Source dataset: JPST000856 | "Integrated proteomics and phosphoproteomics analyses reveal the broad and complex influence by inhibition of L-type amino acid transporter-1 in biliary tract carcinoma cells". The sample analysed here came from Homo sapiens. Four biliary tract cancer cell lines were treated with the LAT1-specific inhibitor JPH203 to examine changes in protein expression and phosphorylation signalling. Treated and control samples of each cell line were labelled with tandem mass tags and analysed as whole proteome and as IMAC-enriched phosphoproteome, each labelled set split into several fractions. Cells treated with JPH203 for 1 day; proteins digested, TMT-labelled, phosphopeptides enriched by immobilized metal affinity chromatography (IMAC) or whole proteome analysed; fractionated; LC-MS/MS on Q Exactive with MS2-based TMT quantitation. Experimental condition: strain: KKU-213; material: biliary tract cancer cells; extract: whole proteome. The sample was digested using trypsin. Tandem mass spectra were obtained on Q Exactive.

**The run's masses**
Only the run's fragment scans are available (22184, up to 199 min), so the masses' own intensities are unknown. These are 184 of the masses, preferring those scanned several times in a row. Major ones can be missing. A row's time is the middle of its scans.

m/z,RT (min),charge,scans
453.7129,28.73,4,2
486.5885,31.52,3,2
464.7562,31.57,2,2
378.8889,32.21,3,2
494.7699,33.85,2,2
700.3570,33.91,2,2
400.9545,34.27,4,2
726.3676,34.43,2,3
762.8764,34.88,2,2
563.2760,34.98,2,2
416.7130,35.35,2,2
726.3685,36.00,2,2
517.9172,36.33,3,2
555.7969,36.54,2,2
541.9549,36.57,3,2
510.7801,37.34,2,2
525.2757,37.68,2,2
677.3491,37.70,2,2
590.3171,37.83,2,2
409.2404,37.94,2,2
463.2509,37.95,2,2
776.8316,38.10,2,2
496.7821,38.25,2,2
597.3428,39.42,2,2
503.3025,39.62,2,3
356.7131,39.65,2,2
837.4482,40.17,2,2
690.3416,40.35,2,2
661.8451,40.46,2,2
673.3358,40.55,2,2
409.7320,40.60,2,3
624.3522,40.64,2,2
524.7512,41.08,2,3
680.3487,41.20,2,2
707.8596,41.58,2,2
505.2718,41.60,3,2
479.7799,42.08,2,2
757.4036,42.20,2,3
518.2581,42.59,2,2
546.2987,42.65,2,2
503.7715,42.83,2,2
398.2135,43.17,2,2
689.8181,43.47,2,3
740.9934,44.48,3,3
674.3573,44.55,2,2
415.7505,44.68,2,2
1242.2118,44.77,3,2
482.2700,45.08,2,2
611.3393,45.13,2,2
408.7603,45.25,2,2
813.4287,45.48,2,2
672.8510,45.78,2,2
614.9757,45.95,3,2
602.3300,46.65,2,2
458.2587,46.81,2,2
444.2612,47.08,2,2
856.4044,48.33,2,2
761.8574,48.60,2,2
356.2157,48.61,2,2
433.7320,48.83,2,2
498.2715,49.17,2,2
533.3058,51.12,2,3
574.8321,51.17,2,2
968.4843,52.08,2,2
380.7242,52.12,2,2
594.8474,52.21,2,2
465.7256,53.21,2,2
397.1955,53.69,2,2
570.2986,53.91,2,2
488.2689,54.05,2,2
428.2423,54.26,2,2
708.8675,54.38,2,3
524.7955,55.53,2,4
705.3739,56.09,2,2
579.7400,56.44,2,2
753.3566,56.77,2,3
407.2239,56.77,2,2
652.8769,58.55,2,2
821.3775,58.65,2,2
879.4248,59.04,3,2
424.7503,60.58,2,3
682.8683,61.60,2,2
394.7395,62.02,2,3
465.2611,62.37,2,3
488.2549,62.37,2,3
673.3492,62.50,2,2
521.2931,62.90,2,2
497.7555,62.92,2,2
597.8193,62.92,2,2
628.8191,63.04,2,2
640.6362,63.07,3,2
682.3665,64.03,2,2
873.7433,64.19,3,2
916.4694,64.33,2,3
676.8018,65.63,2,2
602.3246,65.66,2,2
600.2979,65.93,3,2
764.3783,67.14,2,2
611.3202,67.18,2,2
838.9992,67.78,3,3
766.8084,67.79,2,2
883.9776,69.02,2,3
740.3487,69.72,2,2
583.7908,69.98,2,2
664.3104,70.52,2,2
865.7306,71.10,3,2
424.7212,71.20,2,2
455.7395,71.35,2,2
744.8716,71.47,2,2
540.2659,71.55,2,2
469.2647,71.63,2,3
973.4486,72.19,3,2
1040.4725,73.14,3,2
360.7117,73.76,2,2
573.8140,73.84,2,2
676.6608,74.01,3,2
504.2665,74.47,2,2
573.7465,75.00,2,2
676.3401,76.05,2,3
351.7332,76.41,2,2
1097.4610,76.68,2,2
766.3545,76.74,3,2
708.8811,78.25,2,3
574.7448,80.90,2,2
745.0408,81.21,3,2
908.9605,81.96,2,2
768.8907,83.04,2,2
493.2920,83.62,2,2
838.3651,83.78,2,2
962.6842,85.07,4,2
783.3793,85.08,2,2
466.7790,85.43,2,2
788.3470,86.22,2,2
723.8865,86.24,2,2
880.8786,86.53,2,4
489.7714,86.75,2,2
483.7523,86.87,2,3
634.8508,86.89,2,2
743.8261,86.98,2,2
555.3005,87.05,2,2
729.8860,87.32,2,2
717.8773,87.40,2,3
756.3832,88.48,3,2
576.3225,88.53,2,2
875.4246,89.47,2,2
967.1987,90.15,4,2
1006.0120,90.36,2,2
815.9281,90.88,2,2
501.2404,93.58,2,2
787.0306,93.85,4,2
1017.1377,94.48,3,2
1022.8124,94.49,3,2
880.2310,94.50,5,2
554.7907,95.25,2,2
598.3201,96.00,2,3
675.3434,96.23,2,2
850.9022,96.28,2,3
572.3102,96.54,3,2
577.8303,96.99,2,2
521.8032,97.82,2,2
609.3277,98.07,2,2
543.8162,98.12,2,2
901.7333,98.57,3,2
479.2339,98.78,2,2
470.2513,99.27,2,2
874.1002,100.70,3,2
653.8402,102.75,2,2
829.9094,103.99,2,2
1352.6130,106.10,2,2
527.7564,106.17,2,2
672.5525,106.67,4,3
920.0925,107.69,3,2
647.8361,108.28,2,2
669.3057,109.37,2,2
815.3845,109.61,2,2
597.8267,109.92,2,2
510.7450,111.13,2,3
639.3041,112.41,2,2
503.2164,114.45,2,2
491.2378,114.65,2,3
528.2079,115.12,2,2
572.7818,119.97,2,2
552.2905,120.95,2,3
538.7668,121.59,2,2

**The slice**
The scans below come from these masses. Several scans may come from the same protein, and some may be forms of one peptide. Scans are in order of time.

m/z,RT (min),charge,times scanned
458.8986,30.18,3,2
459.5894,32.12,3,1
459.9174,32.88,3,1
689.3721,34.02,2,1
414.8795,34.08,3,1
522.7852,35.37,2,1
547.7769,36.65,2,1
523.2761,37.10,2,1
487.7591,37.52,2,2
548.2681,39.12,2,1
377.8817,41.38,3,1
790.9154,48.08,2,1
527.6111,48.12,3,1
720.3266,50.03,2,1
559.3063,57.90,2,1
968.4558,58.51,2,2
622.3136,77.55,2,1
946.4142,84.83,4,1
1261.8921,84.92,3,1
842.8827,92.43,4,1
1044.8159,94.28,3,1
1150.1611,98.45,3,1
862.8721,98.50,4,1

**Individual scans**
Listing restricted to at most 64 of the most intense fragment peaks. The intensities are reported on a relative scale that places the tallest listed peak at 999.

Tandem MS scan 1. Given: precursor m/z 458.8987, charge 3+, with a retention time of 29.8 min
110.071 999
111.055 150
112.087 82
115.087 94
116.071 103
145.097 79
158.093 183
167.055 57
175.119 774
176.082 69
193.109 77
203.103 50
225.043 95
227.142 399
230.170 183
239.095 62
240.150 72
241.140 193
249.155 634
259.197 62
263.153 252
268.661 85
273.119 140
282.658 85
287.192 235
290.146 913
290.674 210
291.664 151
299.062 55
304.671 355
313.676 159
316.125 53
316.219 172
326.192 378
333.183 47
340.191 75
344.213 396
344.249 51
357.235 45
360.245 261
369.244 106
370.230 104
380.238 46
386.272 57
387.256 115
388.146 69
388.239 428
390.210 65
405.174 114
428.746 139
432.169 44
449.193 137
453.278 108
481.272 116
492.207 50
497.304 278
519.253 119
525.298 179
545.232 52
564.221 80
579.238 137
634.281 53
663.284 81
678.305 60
Fragment annotation:
| m/z | ion |
|---|---|
| 175.119 | y1 |
| 290.146 | y2 |
| 405.174 | y3 |
| 492.207 | y4 |
| 579.238 | y5 |
| 678.305 | y6 |
| 287.192 | b1 |
| 388.239 | b2 |
| 525.298 | b3 |
| 263.153 | b3 2+ |
| 313.676 | b4 2+ |
| 158.093 | y1-NH3 |
| 273.119 | y2-NH3 |
| 388.146 | y3-NH3 |
| 370.230 | b2-H2O |
| 304.671 | b4-H2O 2+ |
| 340.191 | b5-H2O 2+ |
| 259.197 | a1 |
| 360.245 | a2 |
| 497.304 | a3 |
| 110.071 | H immonium |
| 112.087 | R-NH3 immonium |
| 230.170 | whole tag |
Top hit: (tmt)-GTHTAVSSN(deam)DR - 99%

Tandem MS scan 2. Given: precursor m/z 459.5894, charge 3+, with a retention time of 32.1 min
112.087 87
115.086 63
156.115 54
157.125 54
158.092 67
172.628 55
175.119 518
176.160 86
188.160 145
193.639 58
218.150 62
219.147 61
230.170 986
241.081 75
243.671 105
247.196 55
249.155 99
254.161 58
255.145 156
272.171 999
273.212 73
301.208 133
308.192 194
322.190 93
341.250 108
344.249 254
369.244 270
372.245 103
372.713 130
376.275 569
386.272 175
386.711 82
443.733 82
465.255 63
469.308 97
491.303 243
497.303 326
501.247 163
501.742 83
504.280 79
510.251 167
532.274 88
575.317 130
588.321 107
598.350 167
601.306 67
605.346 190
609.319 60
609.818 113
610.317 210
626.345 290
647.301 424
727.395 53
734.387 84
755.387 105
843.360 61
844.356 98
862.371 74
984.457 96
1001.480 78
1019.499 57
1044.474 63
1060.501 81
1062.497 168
Fragment annotation:
| m/z | ion |
|---|---|
| 376.275 | y1 |
| 491.303 | y2 |
| 605.346 | y3 |
| 734.387 | y4 |
| 386.272 | b1 |
| 193.639 | b1 2+ |
| 322.190 | b3 2+ |
| 386.711 | b4 2+ |
| 443.733 | b5 2+ |
| 1001.480 | b6 |
| 501.247 | b6 2+ |
| 588.321 | y3-NH3 |
| 497.303 | b2-NH3 |
| 249.155 | b2-NH3 2+ |
| 626.345 | b3-NH3 |
| 755.387 | b4-NH3 |
| 984.457 | b6-NH3 |
| 112.087 | R-NH3 immonium |
| 230.170 | whole tag |
Top hit: (tmt)-RQEENDK(tmt) - 99%

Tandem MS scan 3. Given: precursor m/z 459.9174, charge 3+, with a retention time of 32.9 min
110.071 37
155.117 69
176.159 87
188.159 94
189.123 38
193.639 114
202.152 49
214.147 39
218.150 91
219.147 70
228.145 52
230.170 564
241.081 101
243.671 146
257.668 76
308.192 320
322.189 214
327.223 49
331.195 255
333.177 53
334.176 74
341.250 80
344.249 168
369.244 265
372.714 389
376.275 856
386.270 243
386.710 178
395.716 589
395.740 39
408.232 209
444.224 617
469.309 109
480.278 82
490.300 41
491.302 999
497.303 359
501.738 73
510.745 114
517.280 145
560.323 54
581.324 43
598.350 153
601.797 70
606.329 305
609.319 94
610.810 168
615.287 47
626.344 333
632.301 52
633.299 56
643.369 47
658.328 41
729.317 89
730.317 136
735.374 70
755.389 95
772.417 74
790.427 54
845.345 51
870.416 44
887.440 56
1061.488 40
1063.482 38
Relative to scan 2, this peptide measures about 0.98 Da heavier. The peaks in common include that scan's b1, b1 2+, b3 2+, b4 2+, y1 and y2. Shifted by that mass, divided by the ion's charge: scan 2's b5 2+ to 444.224, b6 2+ to 501.738, y3 to 606.329, y4 to 735.374.
Fragment annotation:
| m/z | ion |
|---|---|
| 376.275 | y1 |
| 491.302 | y2 |
| 606.329 | y3 |
| 735.374 | y4 |
| 386.270 | b1 |
| 193.639 | b1 2+ |
| 257.668 | b2 2+ |
| 643.369 | b3 |
| 322.189 | b3 2+ |
| 772.417 | b4 |
| 386.710 | b4 2+ |
| 887.440 | b5 |
| 444.224 | b5 2+ |
| 501.738 | b6 2+ |
| 497.303 | b2-NH3 |
| 626.344 | b3-NH3 |
| 755.389 | b4-NH3 |
| 870.416 | b5-NH3 |
| 230.170 | whole tag |
Top hit: (tmt)-RQEEN(deam)DK(tmt) - 99%

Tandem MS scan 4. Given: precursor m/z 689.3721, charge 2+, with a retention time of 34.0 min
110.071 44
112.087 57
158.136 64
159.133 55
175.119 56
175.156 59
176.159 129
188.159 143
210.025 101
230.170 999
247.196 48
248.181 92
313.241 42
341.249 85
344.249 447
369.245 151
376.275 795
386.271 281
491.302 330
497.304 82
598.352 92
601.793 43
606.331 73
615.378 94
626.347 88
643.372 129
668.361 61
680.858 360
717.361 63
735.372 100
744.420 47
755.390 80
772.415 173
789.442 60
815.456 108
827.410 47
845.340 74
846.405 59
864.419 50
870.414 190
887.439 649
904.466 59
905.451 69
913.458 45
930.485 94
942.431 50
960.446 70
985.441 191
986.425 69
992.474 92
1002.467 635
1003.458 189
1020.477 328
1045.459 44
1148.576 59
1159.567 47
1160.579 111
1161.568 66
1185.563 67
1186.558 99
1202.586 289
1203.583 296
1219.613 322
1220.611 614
The same neutral mass as scan 3, at another charge. Recurring here: scan 3's b1, b3, b4, b5, y1, y2, y3 and y4.
Fragment annotation:
| m/z | ion |
|---|---|
| 376.275 | y1 |
| 491.302 | y2 |
| 606.331 | y3 |
| 735.372 | y4 |
| 864.419 | y5 |
| 992.474 | y6 |
| 386.271 | b1 |
| 643.372 | b3 |
| 772.415 | b4 |
| 887.439 | b5 |
| 1002.467 | b6 |
| 717.361 | y4-H2O |
| 846.405 | y5-H2O |
| 497.304 | b2-NH3 |
| 626.347 | b3-NH3 |
| 755.390 | b4-NH3 |
| 870.414 | b5-NH3 |
| 985.441 | b6-NH3 |
| 615.378 | a3 |
| 744.420 | a4 |
| 680.858 | p-NH3 2+ |
| 112.087 | R-NH3 immonium |
| 230.170 | whole tag |
Top hit: (tmt)-RQEEN(deam)DK(tmt) - 99%

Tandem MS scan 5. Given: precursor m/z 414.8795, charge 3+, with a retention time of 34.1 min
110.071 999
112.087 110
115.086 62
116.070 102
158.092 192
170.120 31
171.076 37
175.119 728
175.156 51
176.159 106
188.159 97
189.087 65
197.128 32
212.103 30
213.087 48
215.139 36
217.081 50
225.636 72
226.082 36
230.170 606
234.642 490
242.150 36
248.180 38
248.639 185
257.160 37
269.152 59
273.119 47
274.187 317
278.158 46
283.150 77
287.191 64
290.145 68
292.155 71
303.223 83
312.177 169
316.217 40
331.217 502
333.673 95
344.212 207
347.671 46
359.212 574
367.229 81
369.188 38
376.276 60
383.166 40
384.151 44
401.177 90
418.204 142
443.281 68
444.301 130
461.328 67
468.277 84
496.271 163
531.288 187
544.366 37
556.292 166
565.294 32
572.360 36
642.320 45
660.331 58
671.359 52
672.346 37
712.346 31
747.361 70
Fragment annotation:
| m/z | ion |
|---|---|
| 175.119 | y1 |
| 290.145 | y2 |
| 418.204 | y3 |
| 531.288 | y4 |
| 660.331 | y5 |
| 747.361 | y6 |
| 359.212 | b1 |
| 496.271 | b2 |
| 248.639 | b2 2+ |
| 292.155 | b3 2+ |
| 712.346 | b4 |
| 158.092 | y1-NH3 |
| 273.119 | y2-NH3 |
| 401.177 | y3-NH3 |
| 642.320 | y5-H2O |
| 565.294 | b3-H2O |
| 283.150 | b3-H2O 2+ |
| 347.671 | b4-H2O 2+ |
| 331.217 | a1 |
| 468.277 | a2 |
| 189.087 | internal SE-CO |
| 217.081 | internal SE |
| 242.150 | internal LQ |
| 110.071 | H immonium |
| 112.087 | R-NH3 immonium |
| 230.170 | whole tag |
Top hit: (tmt)-EHSELQDR - 99%

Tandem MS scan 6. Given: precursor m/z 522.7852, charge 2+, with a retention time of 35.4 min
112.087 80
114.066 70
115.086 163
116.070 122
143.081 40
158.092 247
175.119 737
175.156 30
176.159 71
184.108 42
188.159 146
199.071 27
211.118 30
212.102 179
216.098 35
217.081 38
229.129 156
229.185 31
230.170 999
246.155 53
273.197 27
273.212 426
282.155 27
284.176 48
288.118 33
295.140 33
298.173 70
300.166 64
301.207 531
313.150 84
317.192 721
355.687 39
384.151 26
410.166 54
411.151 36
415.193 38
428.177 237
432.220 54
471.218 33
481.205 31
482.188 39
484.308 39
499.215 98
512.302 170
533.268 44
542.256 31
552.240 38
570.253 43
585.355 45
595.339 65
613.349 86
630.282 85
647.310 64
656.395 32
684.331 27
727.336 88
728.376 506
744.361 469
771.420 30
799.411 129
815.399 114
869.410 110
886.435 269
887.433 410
Fragment annotation:
| m/z | ion |
|---|---|
| 175.119 | y1 |
| 246.155 | y2 |
| 317.192 | y3 |
| 432.220 | y4 |
| 533.268 | y5 |
| 647.310 | y6 |
| 744.361 | y7 |
| 301.207 | b1 |
| 512.302 | b3 |
| 613.349 | b4 |
| 728.376 | b5 |
| 799.411 | b6 |
| 158.092 | y1-NH3 |
| 229.129 | y2-NH3 |
| 300.166 | y3-NH3 |
| 415.193 | y4-NH3 |
| 630.282 | y6-NH3 |
| 727.336 | y7-NH3 |
| 595.339 | b4-H2O |
| 273.212 | a1 |
| 484.308 | a3 |
| 585.355 | a4 |
| 771.420 | a6 |
| 115.086 | internal AA-CO |
| 143.081 | internal AA |
| 184.108 | internal PN-CO |
| 199.071 | internal TD-H2O |
| 212.102 | internal PN |
| 216.098 | internal NT |
| 217.081 | internal TD |
| 288.118 | internal TDA |
| 295.140 | internal PNT-H2O |
| 313.150 | internal PNT |
| 428.177 | internal PNTD |
| 499.215 | internal PNTDA |
| 570.253 | internal PNTDAA |
| 112.087 | R-NH3 immonium |
| 230.170 | whole tag |
Top hit: (tmt)-APNTDAAR - 99%

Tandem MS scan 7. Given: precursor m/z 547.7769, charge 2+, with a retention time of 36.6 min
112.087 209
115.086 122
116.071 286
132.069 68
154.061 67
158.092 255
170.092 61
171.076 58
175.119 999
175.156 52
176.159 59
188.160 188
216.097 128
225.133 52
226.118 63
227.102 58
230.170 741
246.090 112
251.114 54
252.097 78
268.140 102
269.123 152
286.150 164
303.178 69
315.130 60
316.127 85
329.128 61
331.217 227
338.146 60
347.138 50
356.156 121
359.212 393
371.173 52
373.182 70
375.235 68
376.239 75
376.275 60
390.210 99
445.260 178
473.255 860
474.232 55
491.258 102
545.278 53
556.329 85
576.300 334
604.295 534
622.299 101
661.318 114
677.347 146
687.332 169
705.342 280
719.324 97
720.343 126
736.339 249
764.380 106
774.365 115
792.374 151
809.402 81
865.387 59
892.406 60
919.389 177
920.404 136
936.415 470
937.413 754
Fragment annotation:
| m/z | ion |
|---|---|
| 175.119 | y1 |
| 303.178 | y2 |
| 390.210 | y3 |
| 491.258 | y4 |
| 622.299 | y5 |
| 736.339 | y6 |
| 359.212 | b1 |
| 473.255 | b2 |
| 604.295 | b3 |
| 705.342 | b4 |
| 792.374 | b5 |
| 158.092 | y1-NH3 |
| 286.150 | y2-NH3 |
| 373.182 | y3-NH3 |
| 474.232 | y4-NH3 |
| 687.332 | b4-H2O |
| 774.365 | b5-H2O |
| 331.217 | a1 |
| 445.260 | a2 |
| 576.300 | a3 |
| 677.347 | a4 |
| 764.380 | a5 |
| 216.097 | internal SQ |
| 246.090 | internal NM |
| 329.128 | internal NMT-H2O |
| 347.138 | internal NMT |
| 112.087 | R-NH3 immonium |
| 230.170 | whole tag |
Top hit: (tmt)-ENMTSQR - 99%

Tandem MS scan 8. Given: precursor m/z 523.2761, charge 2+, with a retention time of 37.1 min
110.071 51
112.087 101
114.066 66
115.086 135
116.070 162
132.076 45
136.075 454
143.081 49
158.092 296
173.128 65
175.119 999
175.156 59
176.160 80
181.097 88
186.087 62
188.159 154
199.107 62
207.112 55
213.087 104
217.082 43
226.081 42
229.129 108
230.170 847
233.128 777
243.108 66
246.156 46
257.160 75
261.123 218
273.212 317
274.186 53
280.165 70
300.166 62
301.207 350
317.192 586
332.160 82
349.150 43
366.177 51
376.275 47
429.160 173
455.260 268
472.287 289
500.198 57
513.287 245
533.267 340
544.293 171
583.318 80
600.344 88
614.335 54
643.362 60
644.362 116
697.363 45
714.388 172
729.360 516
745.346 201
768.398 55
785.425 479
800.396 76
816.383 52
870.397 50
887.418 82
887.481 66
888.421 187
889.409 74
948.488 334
Against scan 6, the neutral mass is about 0.98 Da heavier. Recurring here: that scan's b1, y1, y2, y3 and y5. Moved by the same mass: scan 6's b3 to 513.287, b4 to 614.335, b5 to 729.360, b6 to 800.396, y7 to 745.346.
Fragment annotation:
| m/z | ion |
|---|---|
| 175.119 | y1 |
| 246.156 | y2 |
| 317.192 | y3 |
| 533.267 | y5 |
| 745.346 | y7 |
| 301.207 | b1 |
| 513.287 | b3 |
| 614.335 | b4 |
| 729.360 | b5 |
| 800.396 | b6 |
| 158.092 | y1-NH3 |
| 229.129 | y2-NH3 |
| 300.166 | y3-NH3 |
| 273.212 | a1 |
| 429.160 | internal PN(deam)TD |
| 500.198 | internal PN(deam)TDA |
| 112.087 | R-NH3 immonium |
| 230.170 | whole tag |
Top hit: (tmt)-APN(deam)TDAAR - 99%

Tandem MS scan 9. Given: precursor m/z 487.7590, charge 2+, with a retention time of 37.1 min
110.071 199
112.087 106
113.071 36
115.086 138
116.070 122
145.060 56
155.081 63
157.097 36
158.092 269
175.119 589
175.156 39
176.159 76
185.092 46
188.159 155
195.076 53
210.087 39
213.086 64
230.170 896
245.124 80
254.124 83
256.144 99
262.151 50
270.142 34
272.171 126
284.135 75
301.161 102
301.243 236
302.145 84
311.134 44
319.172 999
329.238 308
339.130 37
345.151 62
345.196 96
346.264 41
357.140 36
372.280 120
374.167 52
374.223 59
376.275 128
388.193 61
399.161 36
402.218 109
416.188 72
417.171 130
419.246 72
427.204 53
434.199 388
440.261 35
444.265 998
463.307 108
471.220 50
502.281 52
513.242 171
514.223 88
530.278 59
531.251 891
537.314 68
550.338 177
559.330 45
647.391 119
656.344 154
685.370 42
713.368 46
Fragment annotation:
| m/z | ion |
|---|---|
| 175.119 | y1 |
| 262.151 | y2 |
| 319.172 | y3 |
| 434.199 | y4 |
| 531.251 | y5 |
| 329.238 | b1 |
| 444.265 | b2 |
| 656.344 | b4 |
| 713.368 | b5 |
| 158.092 | y1-NH3 |
| 245.124 | y2-NH3 |
| 301.161 | y3-H2O |
| 302.145 | y3-NH3 |
| 416.188 | y4-H2O |
| 417.171 | y4-NH3 |
| 513.242 | y5-H2O |
| 514.223 | y5-NH3 |
| 301.243 | a1 |
| 685.370 | a5 |
| 145.060 | internal GS |
| 185.092 | internal DP-CO |
| 213.086 | internal DP |
| 357.140 | internal PN(deam)GS |
| 112.087 | R-NH3 immonium |
| 230.170 | whole tag |
Top hit: (tmt)-VDPN(deam)GSR - 99%

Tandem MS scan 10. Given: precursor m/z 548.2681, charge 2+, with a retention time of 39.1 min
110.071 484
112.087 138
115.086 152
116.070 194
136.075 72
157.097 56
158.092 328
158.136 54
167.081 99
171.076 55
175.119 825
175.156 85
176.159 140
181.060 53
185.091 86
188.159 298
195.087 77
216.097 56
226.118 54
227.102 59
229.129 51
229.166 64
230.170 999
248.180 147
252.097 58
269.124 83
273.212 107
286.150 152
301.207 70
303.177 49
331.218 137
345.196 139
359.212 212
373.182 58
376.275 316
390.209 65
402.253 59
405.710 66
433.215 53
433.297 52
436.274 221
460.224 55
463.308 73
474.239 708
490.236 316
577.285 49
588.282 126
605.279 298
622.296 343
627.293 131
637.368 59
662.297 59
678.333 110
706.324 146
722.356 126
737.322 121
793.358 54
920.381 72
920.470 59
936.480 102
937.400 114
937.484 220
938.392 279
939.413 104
Relative to scan 7, the neutral mass is about 0.98 Da heavier. Recurring here: that scan's b1, y1, y2, y3 and y5. Shifted by that mass: that scan's b2 to 474.239, b3 to 605.279, b4 to 706.324, b5 to 793.358, y6 to 737.322.
Fragment annotation:
| m/z | ion |
|---|---|
| 175.119 | y1 |
| 303.177 | y2 |
| 390.209 | y3 |
| 622.296 | y5 |
| 737.322 | y6 |
| 359.212 | b1 |
| 474.239 | b2 |
| 605.279 | b3 |
| 706.324 | b4 |
| 793.358 | b5 |
| 158.092 | y1-NH3 |
| 286.150 | y2-NH3 |
| 373.182 | y3-NH3 |
| 331.218 | a1 |
| 577.285 | a3 |
| 678.333 | a4 |
| 112.087 | R-NH3 immonium |
| 230.170 | whole tag |
Top hit: (tmt)-EN(deam)MTSQR - 99%

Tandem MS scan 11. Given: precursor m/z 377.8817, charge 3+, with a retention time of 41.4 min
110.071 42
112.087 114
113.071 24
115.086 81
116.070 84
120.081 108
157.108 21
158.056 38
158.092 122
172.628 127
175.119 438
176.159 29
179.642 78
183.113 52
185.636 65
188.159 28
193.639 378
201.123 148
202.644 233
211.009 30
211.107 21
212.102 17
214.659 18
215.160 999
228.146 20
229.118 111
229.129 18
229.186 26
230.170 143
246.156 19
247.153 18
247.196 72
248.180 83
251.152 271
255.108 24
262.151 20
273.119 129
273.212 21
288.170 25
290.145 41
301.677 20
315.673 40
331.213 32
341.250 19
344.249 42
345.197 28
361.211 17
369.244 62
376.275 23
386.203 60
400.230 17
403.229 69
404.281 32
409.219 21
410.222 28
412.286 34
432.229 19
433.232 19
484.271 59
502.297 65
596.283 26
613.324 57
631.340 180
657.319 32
Fragment annotation:
| m/z | ion |
|---|---|
| 175.119 | y1 |
| 290.145 | y2 |
| 403.229 | y3 |
| 502.297 | y4 |
| 631.340 | y5 |
| 193.639 | b1 2+ |
| 251.152 | b2 2+ |
| 315.673 | b3 2+ |
| 157.108 | y1-H2O |
| 158.092 | y1-NH3 |
| 273.119 | y2-NH3 |
| 386.203 | y3-NH3 |
| 484.271 | b2-NH3 |
| 112.087 | R-NH3 immonium |
| 230.170 | whole tag |
Top hit: (tmt)-RN(deam)EVLDR - 99%

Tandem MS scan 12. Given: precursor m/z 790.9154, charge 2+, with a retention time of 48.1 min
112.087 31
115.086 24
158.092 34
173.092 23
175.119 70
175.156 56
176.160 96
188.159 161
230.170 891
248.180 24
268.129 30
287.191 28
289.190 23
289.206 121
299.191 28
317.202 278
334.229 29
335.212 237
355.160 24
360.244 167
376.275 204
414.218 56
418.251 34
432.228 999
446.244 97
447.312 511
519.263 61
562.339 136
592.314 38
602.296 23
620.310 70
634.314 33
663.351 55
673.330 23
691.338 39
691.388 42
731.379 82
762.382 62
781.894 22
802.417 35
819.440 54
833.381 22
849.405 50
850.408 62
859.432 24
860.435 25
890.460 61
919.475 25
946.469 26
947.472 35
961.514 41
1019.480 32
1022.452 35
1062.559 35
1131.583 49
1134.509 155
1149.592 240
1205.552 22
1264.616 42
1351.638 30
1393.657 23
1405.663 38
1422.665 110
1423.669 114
Fragment annotation:
| m/z | ion |
|---|---|
| 376.275 | y1 |
| 447.312 | y2 |
| 562.339 | y3 |
| 691.388 | y4 |
| 819.440 | y5 |
| 961.514 | y7 |
| 1062.559 | y8 |
| 1149.592 | y9 |
| 1264.616 | y10 |
| 317.202 | b1 |
| 432.228 | b2 |
| 519.263 | b3 |
| 620.310 | b4 |
| 762.382 | b6 |
| 1019.480 | b8 |
| 1134.509 | b9 |
| 1205.552 | b10 |
| 802.417 | y5-NH3 |
| 1131.583 | y9-H2O |
| 414.218 | b2-H2O |
| 602.296 | b4-H2O |
| 673.330 | b5-H2O |
| 289.206 | a1 |
| 592.314 | a4 |
| 173.092 | internal TA |
| 230.170 | whole tag |
Top hit: (tmt)-SN(deam)STAAQEDAK(tmt) - 99%

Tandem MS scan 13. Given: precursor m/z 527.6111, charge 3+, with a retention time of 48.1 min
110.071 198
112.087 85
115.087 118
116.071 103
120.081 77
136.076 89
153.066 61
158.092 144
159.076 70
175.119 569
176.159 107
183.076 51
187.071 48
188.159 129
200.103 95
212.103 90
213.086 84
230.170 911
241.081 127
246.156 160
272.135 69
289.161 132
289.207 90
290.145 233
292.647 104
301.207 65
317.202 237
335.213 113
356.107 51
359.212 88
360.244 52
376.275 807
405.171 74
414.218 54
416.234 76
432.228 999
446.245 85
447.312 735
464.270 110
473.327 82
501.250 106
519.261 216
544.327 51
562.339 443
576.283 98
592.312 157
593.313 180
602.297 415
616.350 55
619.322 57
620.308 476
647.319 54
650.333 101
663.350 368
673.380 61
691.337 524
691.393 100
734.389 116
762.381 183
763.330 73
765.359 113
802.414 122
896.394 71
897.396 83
The same neutral mass as scan 12, in a different charge state and at about the same time. Recurring here: that scan's b1, b2, b3, b4, b6, y1, y2 and y3.
Fragment annotation:
| m/z | ion |
|---|---|
| 376.275 | y1 |
| 447.312 | y2 |
| 562.339 | y3 |
| 317.202 | b1 |
| 432.228 | b2 |
| 519.261 | b3 |
| 620.308 | b4 |
| 762.381 | b6 |
| 544.327 | y3-H2O |
| 802.414 | y5-NH3 |
| 414.218 | b2-H2O |
| 501.250 | b3-H2O |
| 602.297 | b4-H2O |
| 289.207 | a1 |
| 592.312 | a4 |
| 734.389 | a6 |
| 159.076 | internal DA-CO |
| 187.071 | internal DA |
| 200.103 | internal AQ |
| 230.170 | whole tag |
Top hit: (tmt)-SN(deam)STAAQEDAK(tmt) - 99%

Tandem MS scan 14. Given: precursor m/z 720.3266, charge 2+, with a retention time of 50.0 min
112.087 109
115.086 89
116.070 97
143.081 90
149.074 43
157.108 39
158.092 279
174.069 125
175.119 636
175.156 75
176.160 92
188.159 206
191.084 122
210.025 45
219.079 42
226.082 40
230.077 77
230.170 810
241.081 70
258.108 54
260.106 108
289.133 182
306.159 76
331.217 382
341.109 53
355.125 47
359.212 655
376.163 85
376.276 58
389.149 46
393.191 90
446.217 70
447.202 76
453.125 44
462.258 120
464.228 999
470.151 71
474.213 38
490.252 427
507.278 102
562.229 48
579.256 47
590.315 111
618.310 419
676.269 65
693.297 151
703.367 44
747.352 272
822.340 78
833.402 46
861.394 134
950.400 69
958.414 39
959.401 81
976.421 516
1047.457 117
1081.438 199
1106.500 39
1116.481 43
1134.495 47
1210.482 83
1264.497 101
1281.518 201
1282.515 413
Fragment annotation:
| m/z | ion |
|---|---|
| 175.119 | y1 |
| 306.159 | y2 |
| 393.191 | y3 |
| 464.228 | y4 |
| 579.256 | y5 |
| 693.297 | y6 |
| 822.340 | y7 |
| 950.400 | y8 |
| 1081.438 | y9 |
| 359.212 | b1 |
| 490.252 | b2 |
| 618.310 | b3 |
| 747.352 | b4 |
| 861.394 | b5 |
| 976.421 | b6 |
| 1047.457 | b7 |
| 1134.495 | b8 |
| 157.108 | y1-H2O |
| 158.092 | y1-NH3 |
| 289.133 | y2-NH3 |
| 376.163 | y3-NH3 |
| 446.217 | y4-H2O |
| 447.202 | y4-NH3 |
| 562.229 | y5-NH3 |
| 676.269 | y6-NH3 |
| 958.414 | b6-H2O |
| 959.401 | b6-NH3 |
| 1116.481 | b8-H2O |
| 331.217 | a1 |
| 462.258 | a2 |
| 590.315 | a3 |
| 833.402 | a5 |
| 1106.500 | a8 |
| 191.084 | internal SM-CO |
| 219.079 | internal SM |
| 230.077 | internal ND |
| 258.108 | internal QE |
| 260.106 | internal MQ |
| 389.149 | internal MQE |
| 112.087 | R-NH3 immonium |
| 230.170 | whole tag |
Top hit: (tmt)-EMQENDASMR - 99%

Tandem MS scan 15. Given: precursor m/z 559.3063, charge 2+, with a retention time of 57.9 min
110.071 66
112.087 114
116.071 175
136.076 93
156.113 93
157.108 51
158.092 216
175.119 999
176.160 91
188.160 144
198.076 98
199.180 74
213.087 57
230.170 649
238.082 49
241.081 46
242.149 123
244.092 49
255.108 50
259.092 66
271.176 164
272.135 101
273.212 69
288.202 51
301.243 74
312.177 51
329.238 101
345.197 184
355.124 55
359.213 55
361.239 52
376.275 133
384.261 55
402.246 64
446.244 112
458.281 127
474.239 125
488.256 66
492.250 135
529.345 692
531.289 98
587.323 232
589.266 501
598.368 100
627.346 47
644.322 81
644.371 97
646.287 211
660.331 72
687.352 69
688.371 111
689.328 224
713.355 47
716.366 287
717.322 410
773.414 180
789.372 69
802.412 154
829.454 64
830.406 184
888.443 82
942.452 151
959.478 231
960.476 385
Fragment annotation:
| m/z | ion |
|---|---|
| 175.119 | y1 |
| 288.202 | y2 |
| 529.345 | y5 |
| 644.371 | y6 |
| 773.414 | y7 |
| 345.197 | b1 |
| 474.239 | b2 |
| 589.266 | b3 |
| 646.287 | b4 |
| 717.322 | b5 |
| 830.406 | b6 |
| 157.108 | y1-H2O |
| 158.092 | y1-NH3 |
| 271.176 | y2-NH3 |
| 384.261 | y3-NH3 |
| 627.346 | y6-NH3 |
| 446.244 | a2 |
| 689.328 | a5 |
| 802.412 | a6 |
| 242.149 | internal GAL |
| 244.092 | internal N(deam)GA |
| 112.087 | R-NH3 immonium |
| 230.170 | whole tag |
Top hit: (tmt)-DEN(deam)GALIR - 99%

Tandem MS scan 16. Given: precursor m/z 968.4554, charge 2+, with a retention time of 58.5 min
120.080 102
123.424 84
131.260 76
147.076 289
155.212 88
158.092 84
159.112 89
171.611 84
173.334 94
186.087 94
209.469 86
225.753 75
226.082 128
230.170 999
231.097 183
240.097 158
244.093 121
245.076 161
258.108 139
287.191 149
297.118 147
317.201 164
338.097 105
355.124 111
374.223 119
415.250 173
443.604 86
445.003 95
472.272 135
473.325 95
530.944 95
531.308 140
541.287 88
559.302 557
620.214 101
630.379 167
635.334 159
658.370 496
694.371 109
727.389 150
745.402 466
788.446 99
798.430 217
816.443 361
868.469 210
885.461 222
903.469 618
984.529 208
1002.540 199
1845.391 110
Fragment annotation: no assignments
Top hit: not identified

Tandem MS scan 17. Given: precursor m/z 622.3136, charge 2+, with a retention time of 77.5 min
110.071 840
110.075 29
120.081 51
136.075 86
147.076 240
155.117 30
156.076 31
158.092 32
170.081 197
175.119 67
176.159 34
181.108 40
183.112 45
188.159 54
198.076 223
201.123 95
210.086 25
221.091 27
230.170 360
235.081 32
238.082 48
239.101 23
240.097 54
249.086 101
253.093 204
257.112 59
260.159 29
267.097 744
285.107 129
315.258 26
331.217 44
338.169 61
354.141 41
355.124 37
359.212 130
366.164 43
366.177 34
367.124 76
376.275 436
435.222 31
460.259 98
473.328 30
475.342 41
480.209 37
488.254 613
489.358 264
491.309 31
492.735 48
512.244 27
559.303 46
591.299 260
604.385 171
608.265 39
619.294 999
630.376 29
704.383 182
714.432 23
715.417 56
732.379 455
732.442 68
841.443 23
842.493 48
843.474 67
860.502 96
Fragment annotation:
| m/z | ion |
|---|---|
| 147.076 | y1 |
| 260.159 | y2 |
| 512.244 | y4 |
| 359.212 | b1 |
| 488.254 | b2 |
| 619.294 | b3 |
| 732.379 | b4 |
| 435.222 | b5 2+ |
| 492.735 | b6 2+ |
| 331.217 | a1 |
| 460.259 | a2 |
| 591.299 | a3 |
| 704.383 | a4 |
| 253.093 | internal HN(deam) |
| 366.177 | internal IHN(deam) |
| 110.071 | H immonium |
| 230.170 | whole tag |
Top hit: (tmt)-EEMIHN(deam)LQ - 98%

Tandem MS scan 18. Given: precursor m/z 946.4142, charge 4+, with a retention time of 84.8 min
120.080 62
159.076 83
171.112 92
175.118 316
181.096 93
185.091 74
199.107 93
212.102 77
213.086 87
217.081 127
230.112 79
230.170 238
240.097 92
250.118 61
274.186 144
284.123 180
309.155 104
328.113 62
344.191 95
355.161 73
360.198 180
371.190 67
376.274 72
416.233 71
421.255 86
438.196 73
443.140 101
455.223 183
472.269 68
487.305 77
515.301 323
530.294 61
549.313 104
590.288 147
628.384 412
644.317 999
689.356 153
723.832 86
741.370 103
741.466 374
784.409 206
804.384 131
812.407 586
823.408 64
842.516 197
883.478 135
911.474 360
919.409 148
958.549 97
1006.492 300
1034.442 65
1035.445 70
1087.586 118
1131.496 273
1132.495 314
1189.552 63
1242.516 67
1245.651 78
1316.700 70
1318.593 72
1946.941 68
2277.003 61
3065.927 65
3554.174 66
Fragment annotation:
| m/z | ion |
|---|---|
| 175.118 | y1 |
| 274.186 | y2 |
| 421.255 | y3 |
| 549.313 | y4 |
| 455.223 | y8 2+ |
| 1006.492 | y9 |
| 472.269 | b3 |
| 644.317 | b5 |
| 741.370 | b6 |
| 812.407 | b7 |
| 911.474 | b8 |
| 1189.552 | y11-H3PO4 |
| 784.409 | a7 |
| 883.478 | a8 |
| 284.123 | internal DPA |
| 355.161 | internal PEQ |
| 120.080 | F immonium |
| 230.170 | whole tag |
Top hit: (tmt)-GGQGDPAVPTQQPADPST(ph)PEQQNS(ph)PSGSEQFVR - 45%; alternatively (tmt)-GGQGDPAVPTQQPADPS(ph)T(ph)PEQQNSPSGSEQFVR - 15%; alternatively (tmt)-GGQGDPAVPTQQPADPS(ph)TPEQQNS(ph)PSGSEQFVR - 15%; alternatively (tmt)-GGQGDPAVPT(ph)QQPADPST(ph)PEQQNSPSGSEQFVR - 10%; alternatively none of these - 15%
Too few site-determining ions to place the modification firmly.

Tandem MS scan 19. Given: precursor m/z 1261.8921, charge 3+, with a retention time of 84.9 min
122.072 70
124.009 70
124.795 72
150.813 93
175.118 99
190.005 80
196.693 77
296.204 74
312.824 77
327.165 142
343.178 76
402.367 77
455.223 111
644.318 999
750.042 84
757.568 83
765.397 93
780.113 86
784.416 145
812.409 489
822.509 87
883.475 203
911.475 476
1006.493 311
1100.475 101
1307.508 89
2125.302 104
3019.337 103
Fragment annotation:
| m/z | ion |
|---|---|
| 175.118 | y1 |
| 455.223 | y8 2+ |
| 1006.493 | y9 |
| 644.318 | b5 |
| 812.409 | b7 |
| 911.475 | b8 |
| 784.416 | a7 |
| 883.475 | a8 |
| 327.165 | internal PTQ |
Top hit: (tmt)-GGQGDPAVPTQQPADPST(ph)PEQQNS(ph)PSGSEQFVR with an M+1 precursor - 25%; alternatively (tmt)-GGQGDPAVPT(ph)QQPADPSTPEQQNS(ph)PSGSEQFVR with an M+1 precursor - 10%; alternatively (tmt)-GGQGDPAVPTQQPADPS(ph)TPEQQNS(ph)PSGSEQFVR with an M+1 precursor - 10%; alternatively none of these - 55%
Too few site-determining ions to place the modification firmly.

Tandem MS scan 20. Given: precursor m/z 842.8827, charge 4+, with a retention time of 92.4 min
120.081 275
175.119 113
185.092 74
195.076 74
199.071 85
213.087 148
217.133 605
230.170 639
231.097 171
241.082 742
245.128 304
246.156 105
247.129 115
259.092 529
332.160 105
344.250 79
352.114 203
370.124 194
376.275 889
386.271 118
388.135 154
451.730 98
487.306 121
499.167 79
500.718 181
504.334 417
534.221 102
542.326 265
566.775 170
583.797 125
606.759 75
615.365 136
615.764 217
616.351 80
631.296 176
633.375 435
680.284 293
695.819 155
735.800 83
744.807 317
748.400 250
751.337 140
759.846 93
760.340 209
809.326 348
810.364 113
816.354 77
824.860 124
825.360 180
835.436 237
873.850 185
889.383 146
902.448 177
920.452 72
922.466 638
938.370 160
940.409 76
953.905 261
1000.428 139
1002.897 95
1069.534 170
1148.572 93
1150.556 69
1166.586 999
Fragment annotation:
| m/z | ion |
|---|---|
| 376.275 | y1 |
| 504.334 | y2 |
| 633.375 | y3 |
| 748.400 | y4 |
| 835.436 | y5 |
| 922.466 | y6 |
| 1069.534 | y7 |
| 1166.586 | y8 |
| 583.797 | y8 2+ |
| 386.271 | b1 |
| 1000.428 | b7 |
| 500.718 | b7 2+ |
| 615.764 | b9 2+ |
| 680.284 | b10 2+ |
| 744.807 | b11 2+ |
| 809.326 | b12 2+ |
| 873.850 | b13 2+ |
| 938.370 | b14 2+ |
| 1002.897 | b15 2+ |
| 487.306 | y2-NH3 |
| 615.365 | y3-H2O |
| 616.351 | y3-NH3 |
| 1148.572 | y8-H2O |
| 542.326 | b3-H3PO4 |
| 810.364 | b5-H2O |
| 902.448 | b7-H3PO4 |
| 451.730 | b7-H3PO4 2+ |
| 566.775 | b9-H3PO4 2+ |
| 606.759 | b9-H2O 2+ |
| 631.296 | b10-H3PO4 2+ |
| 695.819 | b11-H3PO4 2+ |
| 735.800 | b11-H2O 2+ |
| 760.340 | b12-H3PO4 2+ |
| 824.860 | b13-H3PO4 2+ |
| 889.383 | b14-H3PO4 2+ |
| 953.905 | b15-H3PO4 2+ |
| 213.087 | internal TE-H2O |
| 217.133 | internal PF-CO |
| 231.097 | internal TE |
| 241.082 | internal EE-H2O |
| 245.128 | internal PF |
| 259.092 | internal EE |
| 332.160 | internal PFS |
| 370.124 | internal EEE-H2O |
| 388.135 | internal EEE |
| 534.221 | internal PFSSD |
| 120.081 | F immonium |
| 230.170 | whole tag |
| 825.360 | b13-H3PO4 2+ isotope |
Top hit: (tmt)-RSS(ph)TSGDTEEEEEEEVVPFSSDEQK(tmt) - 35%; alternatively (tmt)-RSSTS(ph)GDTEEEEEEEVVPFSSDEQK(tmt) - 25%; alternatively (tmt)-RS(ph)STSGDTEEEEEEEVVPFSSDEQK(tmt) - 25%; alternatively (tmt)-RSST(ph)SGDTEEEEEEEVVPFSSDEQK(tmt) - 10%
Too few site-determining ions to place the modification firmly.

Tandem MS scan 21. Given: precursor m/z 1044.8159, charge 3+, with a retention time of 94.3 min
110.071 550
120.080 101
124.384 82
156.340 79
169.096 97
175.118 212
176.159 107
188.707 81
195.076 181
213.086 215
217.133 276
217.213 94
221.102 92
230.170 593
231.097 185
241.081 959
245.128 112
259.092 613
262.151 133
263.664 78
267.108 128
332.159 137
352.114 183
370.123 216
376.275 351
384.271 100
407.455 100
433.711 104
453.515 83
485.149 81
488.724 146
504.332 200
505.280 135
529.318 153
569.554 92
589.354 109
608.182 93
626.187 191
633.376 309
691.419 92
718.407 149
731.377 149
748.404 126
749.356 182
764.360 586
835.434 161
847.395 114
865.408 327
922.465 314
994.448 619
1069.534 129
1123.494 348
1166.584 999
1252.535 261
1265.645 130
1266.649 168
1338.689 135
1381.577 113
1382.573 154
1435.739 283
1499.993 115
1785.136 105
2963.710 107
Fragment annotation:
| m/z | ion |
|---|---|
| 376.275 | y1 |
| 504.332 | y2 |
| 633.376 | y3 |
| 748.404 | y4 |
| 835.434 | y5 |
| 922.465 | y6 |
| 1069.534 | y7 |
| 1166.584 | y8 |
| 1265.645 | y9 |
| 505.280 | b3 |
| 764.360 | b6 |
| 865.408 | b7 |
| 994.448 | b8 |
| 1123.494 | b9 |
| 1252.535 | b10 |
| 1381.577 | b11 |
| 731.377 | y4-NH3 |
| 847.395 | b7-H2O |
| 213.086 | internal TE-H2O |
| 217.133 | internal PF-CO |
| 231.097 | internal TE |
| 241.081 | internal EE-H2O |
| 245.128 | internal PF |
| 259.092 | internal EE |
| 332.159 | internal PFS |
| 120.080 | F immonium |
| 230.170 | whole tag |
| 1266.649 | y9 isotope |
| 1382.573 | b11 isotope |
Top hit: (tmt)-SSTSGDTEEEEEEEVVPFSSDEQK(tmt) - 99%

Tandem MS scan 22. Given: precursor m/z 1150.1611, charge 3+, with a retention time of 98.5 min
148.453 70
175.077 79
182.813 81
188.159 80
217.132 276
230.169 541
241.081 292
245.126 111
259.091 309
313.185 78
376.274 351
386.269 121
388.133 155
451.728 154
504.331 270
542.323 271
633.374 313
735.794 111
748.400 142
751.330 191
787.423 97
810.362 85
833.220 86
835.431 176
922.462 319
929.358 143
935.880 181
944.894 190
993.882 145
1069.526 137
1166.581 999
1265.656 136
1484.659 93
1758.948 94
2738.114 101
Relative to scan 21, the neutral mass is about 316.04 Da heavier. Shared peaks include that scan's y2, y3, y4, y5, y6, y7, y8 and y9.
Fragment annotation:
| m/z | ion |
|---|---|
| 376.274 | y1 |
| 504.331 | y2 |
| 633.374 | y3 |
| 748.400 | y4 |
| 835.431 | y5 |
| 922.462 | y6 |
| 1069.526 | y7 |
| 1166.581 | y8 |
| 1265.656 | y9 |
| 386.269 | b1 |
| 542.323 | b3-H3PO4 |
| 810.362 | b5-H2O |
| 787.423 | b6-H3PO4 |
| 451.728 | b7-H3PO4 2+ |
| 735.794 | b11-H3PO4 2+ |
| 929.358 | b14-H3PO4 2+ |
| 993.882 | b15-H3PO4 2+ |
| 217.132 | internal PF-CO |
| 241.081 | internal EE-H2O |
| 245.126 | internal PF |
| 259.091 | internal EE |
| 388.133 | internal EEE |
| 230.169 | whole tag |
Top hit: (tmt)-RSS(ph)TSGDT(ph)EEEEEEEVVPFSSDEQK(tmt) - 50%; alternatively (tmt)-RS(ph)STSGDT(ph)EEEEEEEVVPFSSDEQK(tmt) - 25%; alternatively (tmt)-RSSTS(ph)GDT(ph)EEEEEEEVVPFSSDEQK(tmt) - 10%; alternatively (tmt)-RSST(ph)SGDT(ph)EEEEEEEVVPFSSDEQK(tmt) - 5%
Too few site-determining ions to place the modification firmly.

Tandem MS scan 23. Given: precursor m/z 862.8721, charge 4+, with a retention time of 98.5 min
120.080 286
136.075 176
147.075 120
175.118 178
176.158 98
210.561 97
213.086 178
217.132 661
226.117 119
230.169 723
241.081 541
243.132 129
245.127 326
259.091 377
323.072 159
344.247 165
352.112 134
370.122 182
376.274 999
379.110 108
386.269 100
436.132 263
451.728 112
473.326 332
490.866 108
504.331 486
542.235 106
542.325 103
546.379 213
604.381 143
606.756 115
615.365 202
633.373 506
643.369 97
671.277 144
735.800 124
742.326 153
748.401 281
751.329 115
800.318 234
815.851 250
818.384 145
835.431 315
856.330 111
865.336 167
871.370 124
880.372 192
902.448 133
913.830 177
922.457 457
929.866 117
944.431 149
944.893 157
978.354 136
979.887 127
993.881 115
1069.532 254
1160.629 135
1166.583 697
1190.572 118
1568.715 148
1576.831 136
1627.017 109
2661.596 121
Fragment annotation:
| m/z | ion |
|---|---|
| 376.274 | y1 |
| 504.331 | y2 |
| 633.373 | y3 |
| 748.401 | y4 |
| 835.431 | y5 |
| 922.457 | y6 |
| 1069.532 | y7 |
| 1166.583 | y8 |
| 386.269 | b1 |
| 913.830 | b13 2+ |
| 978.354 | b14 2+ |
| 615.365 | y3-H2O |
| 542.325 | b3-H2O |
| 643.369 | b4-H2O |
| 902.448 | b7-H3PO4 |
| 451.728 | b7-H3PO4 2+ |
| 542.235 | b8-H3PO4 2+ |
| 606.756 | b9-H3PO4 2+ |
| 671.277 | b10-H3PO4 2+ |
| 735.800 | b11-H3PO4 2+ |
| 800.318 | b12-H3PO4 2+ |
| 993.881 | b15-H3PO4 2+ |
| 217.132 | internal PF-CO |
| 241.081 | internal EE-H2O |
| 245.127 | internal PF |
| 259.091 | internal EE |
| 120.080 | F immonium |
| 230.169 | whole tag |
Top hit: (tmt)-RSSTS(ph)GDT(ph)EEEEEEEVVPFSSDEQK(tmt) - 30%; alternatively (tmt)-RSS(ph)TSGDT(ph)EEEEEEEVVPFSSDEQK(tmt) - 30%; alternatively (tmt)-RS(ph)STSGDT(ph)EEEEEEEVVPFSSDEQK(tmt) - 25%; alternatively (tmt)-RSST(ph)SGDT(ph)EEEEEEEVVPFSSDEQK(tmt) - 15%
Too few site-determining ions to place the modification firmly.

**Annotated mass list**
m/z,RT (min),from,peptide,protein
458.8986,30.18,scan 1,(tmt)-GTHTAVSSN(deam)DR,ERAP1
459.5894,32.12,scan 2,(tmt)-RQEENDK(tmt),SPTAN1
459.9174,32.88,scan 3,(tmt)-RQEEN(deam)DK(tmt),SPTAN1
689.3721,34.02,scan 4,(tmt)-RQEEN(deam)DK(tmt),SPTAN1
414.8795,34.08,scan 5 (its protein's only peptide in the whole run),(tmt)-EHSELQDR,BCAP29 (rests on one peptide)
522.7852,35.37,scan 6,(tmt)-APNTDAAR,ZNF185
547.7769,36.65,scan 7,(tmt)-ENMTSQR,GOSR1
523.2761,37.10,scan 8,(tmt)-APN(deam)TDAAR,ZNF185
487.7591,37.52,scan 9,(tmt)-VDPN(deam)GSR,DDB1
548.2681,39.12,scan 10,(tmt)-EN(deam)MTSQR,GOSR1
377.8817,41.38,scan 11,(tmt)-RN(deam)EVLDR,SPTAN1
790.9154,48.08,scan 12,(tmt)-SN(deam)STAAQEDAK(tmt),ZNF185
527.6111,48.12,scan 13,(tmt)-SN(deam)STAAQEDAK(tmt),ZNF185
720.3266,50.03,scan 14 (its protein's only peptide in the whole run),(tmt)-EMQENDASMR,UQCRC1 (rests on one peptide)
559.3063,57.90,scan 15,(tmt)-DEN(deam)GALIR,PPP1R12A (or a close relative)
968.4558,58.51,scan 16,unknown,-
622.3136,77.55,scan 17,(tmt)-EEMIHN(deam)LQ,PSMD12
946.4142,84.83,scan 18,(tmt)-GGQGDPAVPTQQPADPST(ph)PEQQNS(ph)PSGSEQFVR (site uncertain),ZNF185
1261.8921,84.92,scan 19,(tmt)-GGQGDPAVPTQQPADPST(ph)PEQQNS(ph)PSGSEQFVR with an M+1 precursor (only a guess),"ZNF185, if the peptide is right"
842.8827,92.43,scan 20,(tmt)-RSS(ph)TSGDTEEEEEEEVVPFSSDEQK(tmt) (site uncertain),ZNF185
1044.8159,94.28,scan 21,(tmt)-SSTSGDTEEEEEEEVVPFSSDEQK(tmt),ZNF185
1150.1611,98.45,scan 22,(tmt)-RSS(ph)TSGDT(ph)EEEEEEEVVPFSSDEQK(tmt) (site uncertain),ZNF185
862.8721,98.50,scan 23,(tmt)-RSSTS(ph)GDT(ph)EEEEEEEVVPFSSDEQK(tmt) (site uncertain),ZNF185

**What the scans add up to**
- Scans 2, 3, 4 and 11: 2 peptides of Spectrin alpha chain, non-erythrocytic 1 (SPTAN1, Q13813). These scans cover residues 1526-1532 and 2199-2205 of its 2472 residues.
- Scans 6, 8, 12, 13, 18, 20, 21, 22 and 23: 5 peptides of Zinc finger protein 185 (ZNF185, O15231). These scans cover residues 151-175, 333-340, 388-398 and 496-528 of its 689 residues. Scan 19 may belong here too.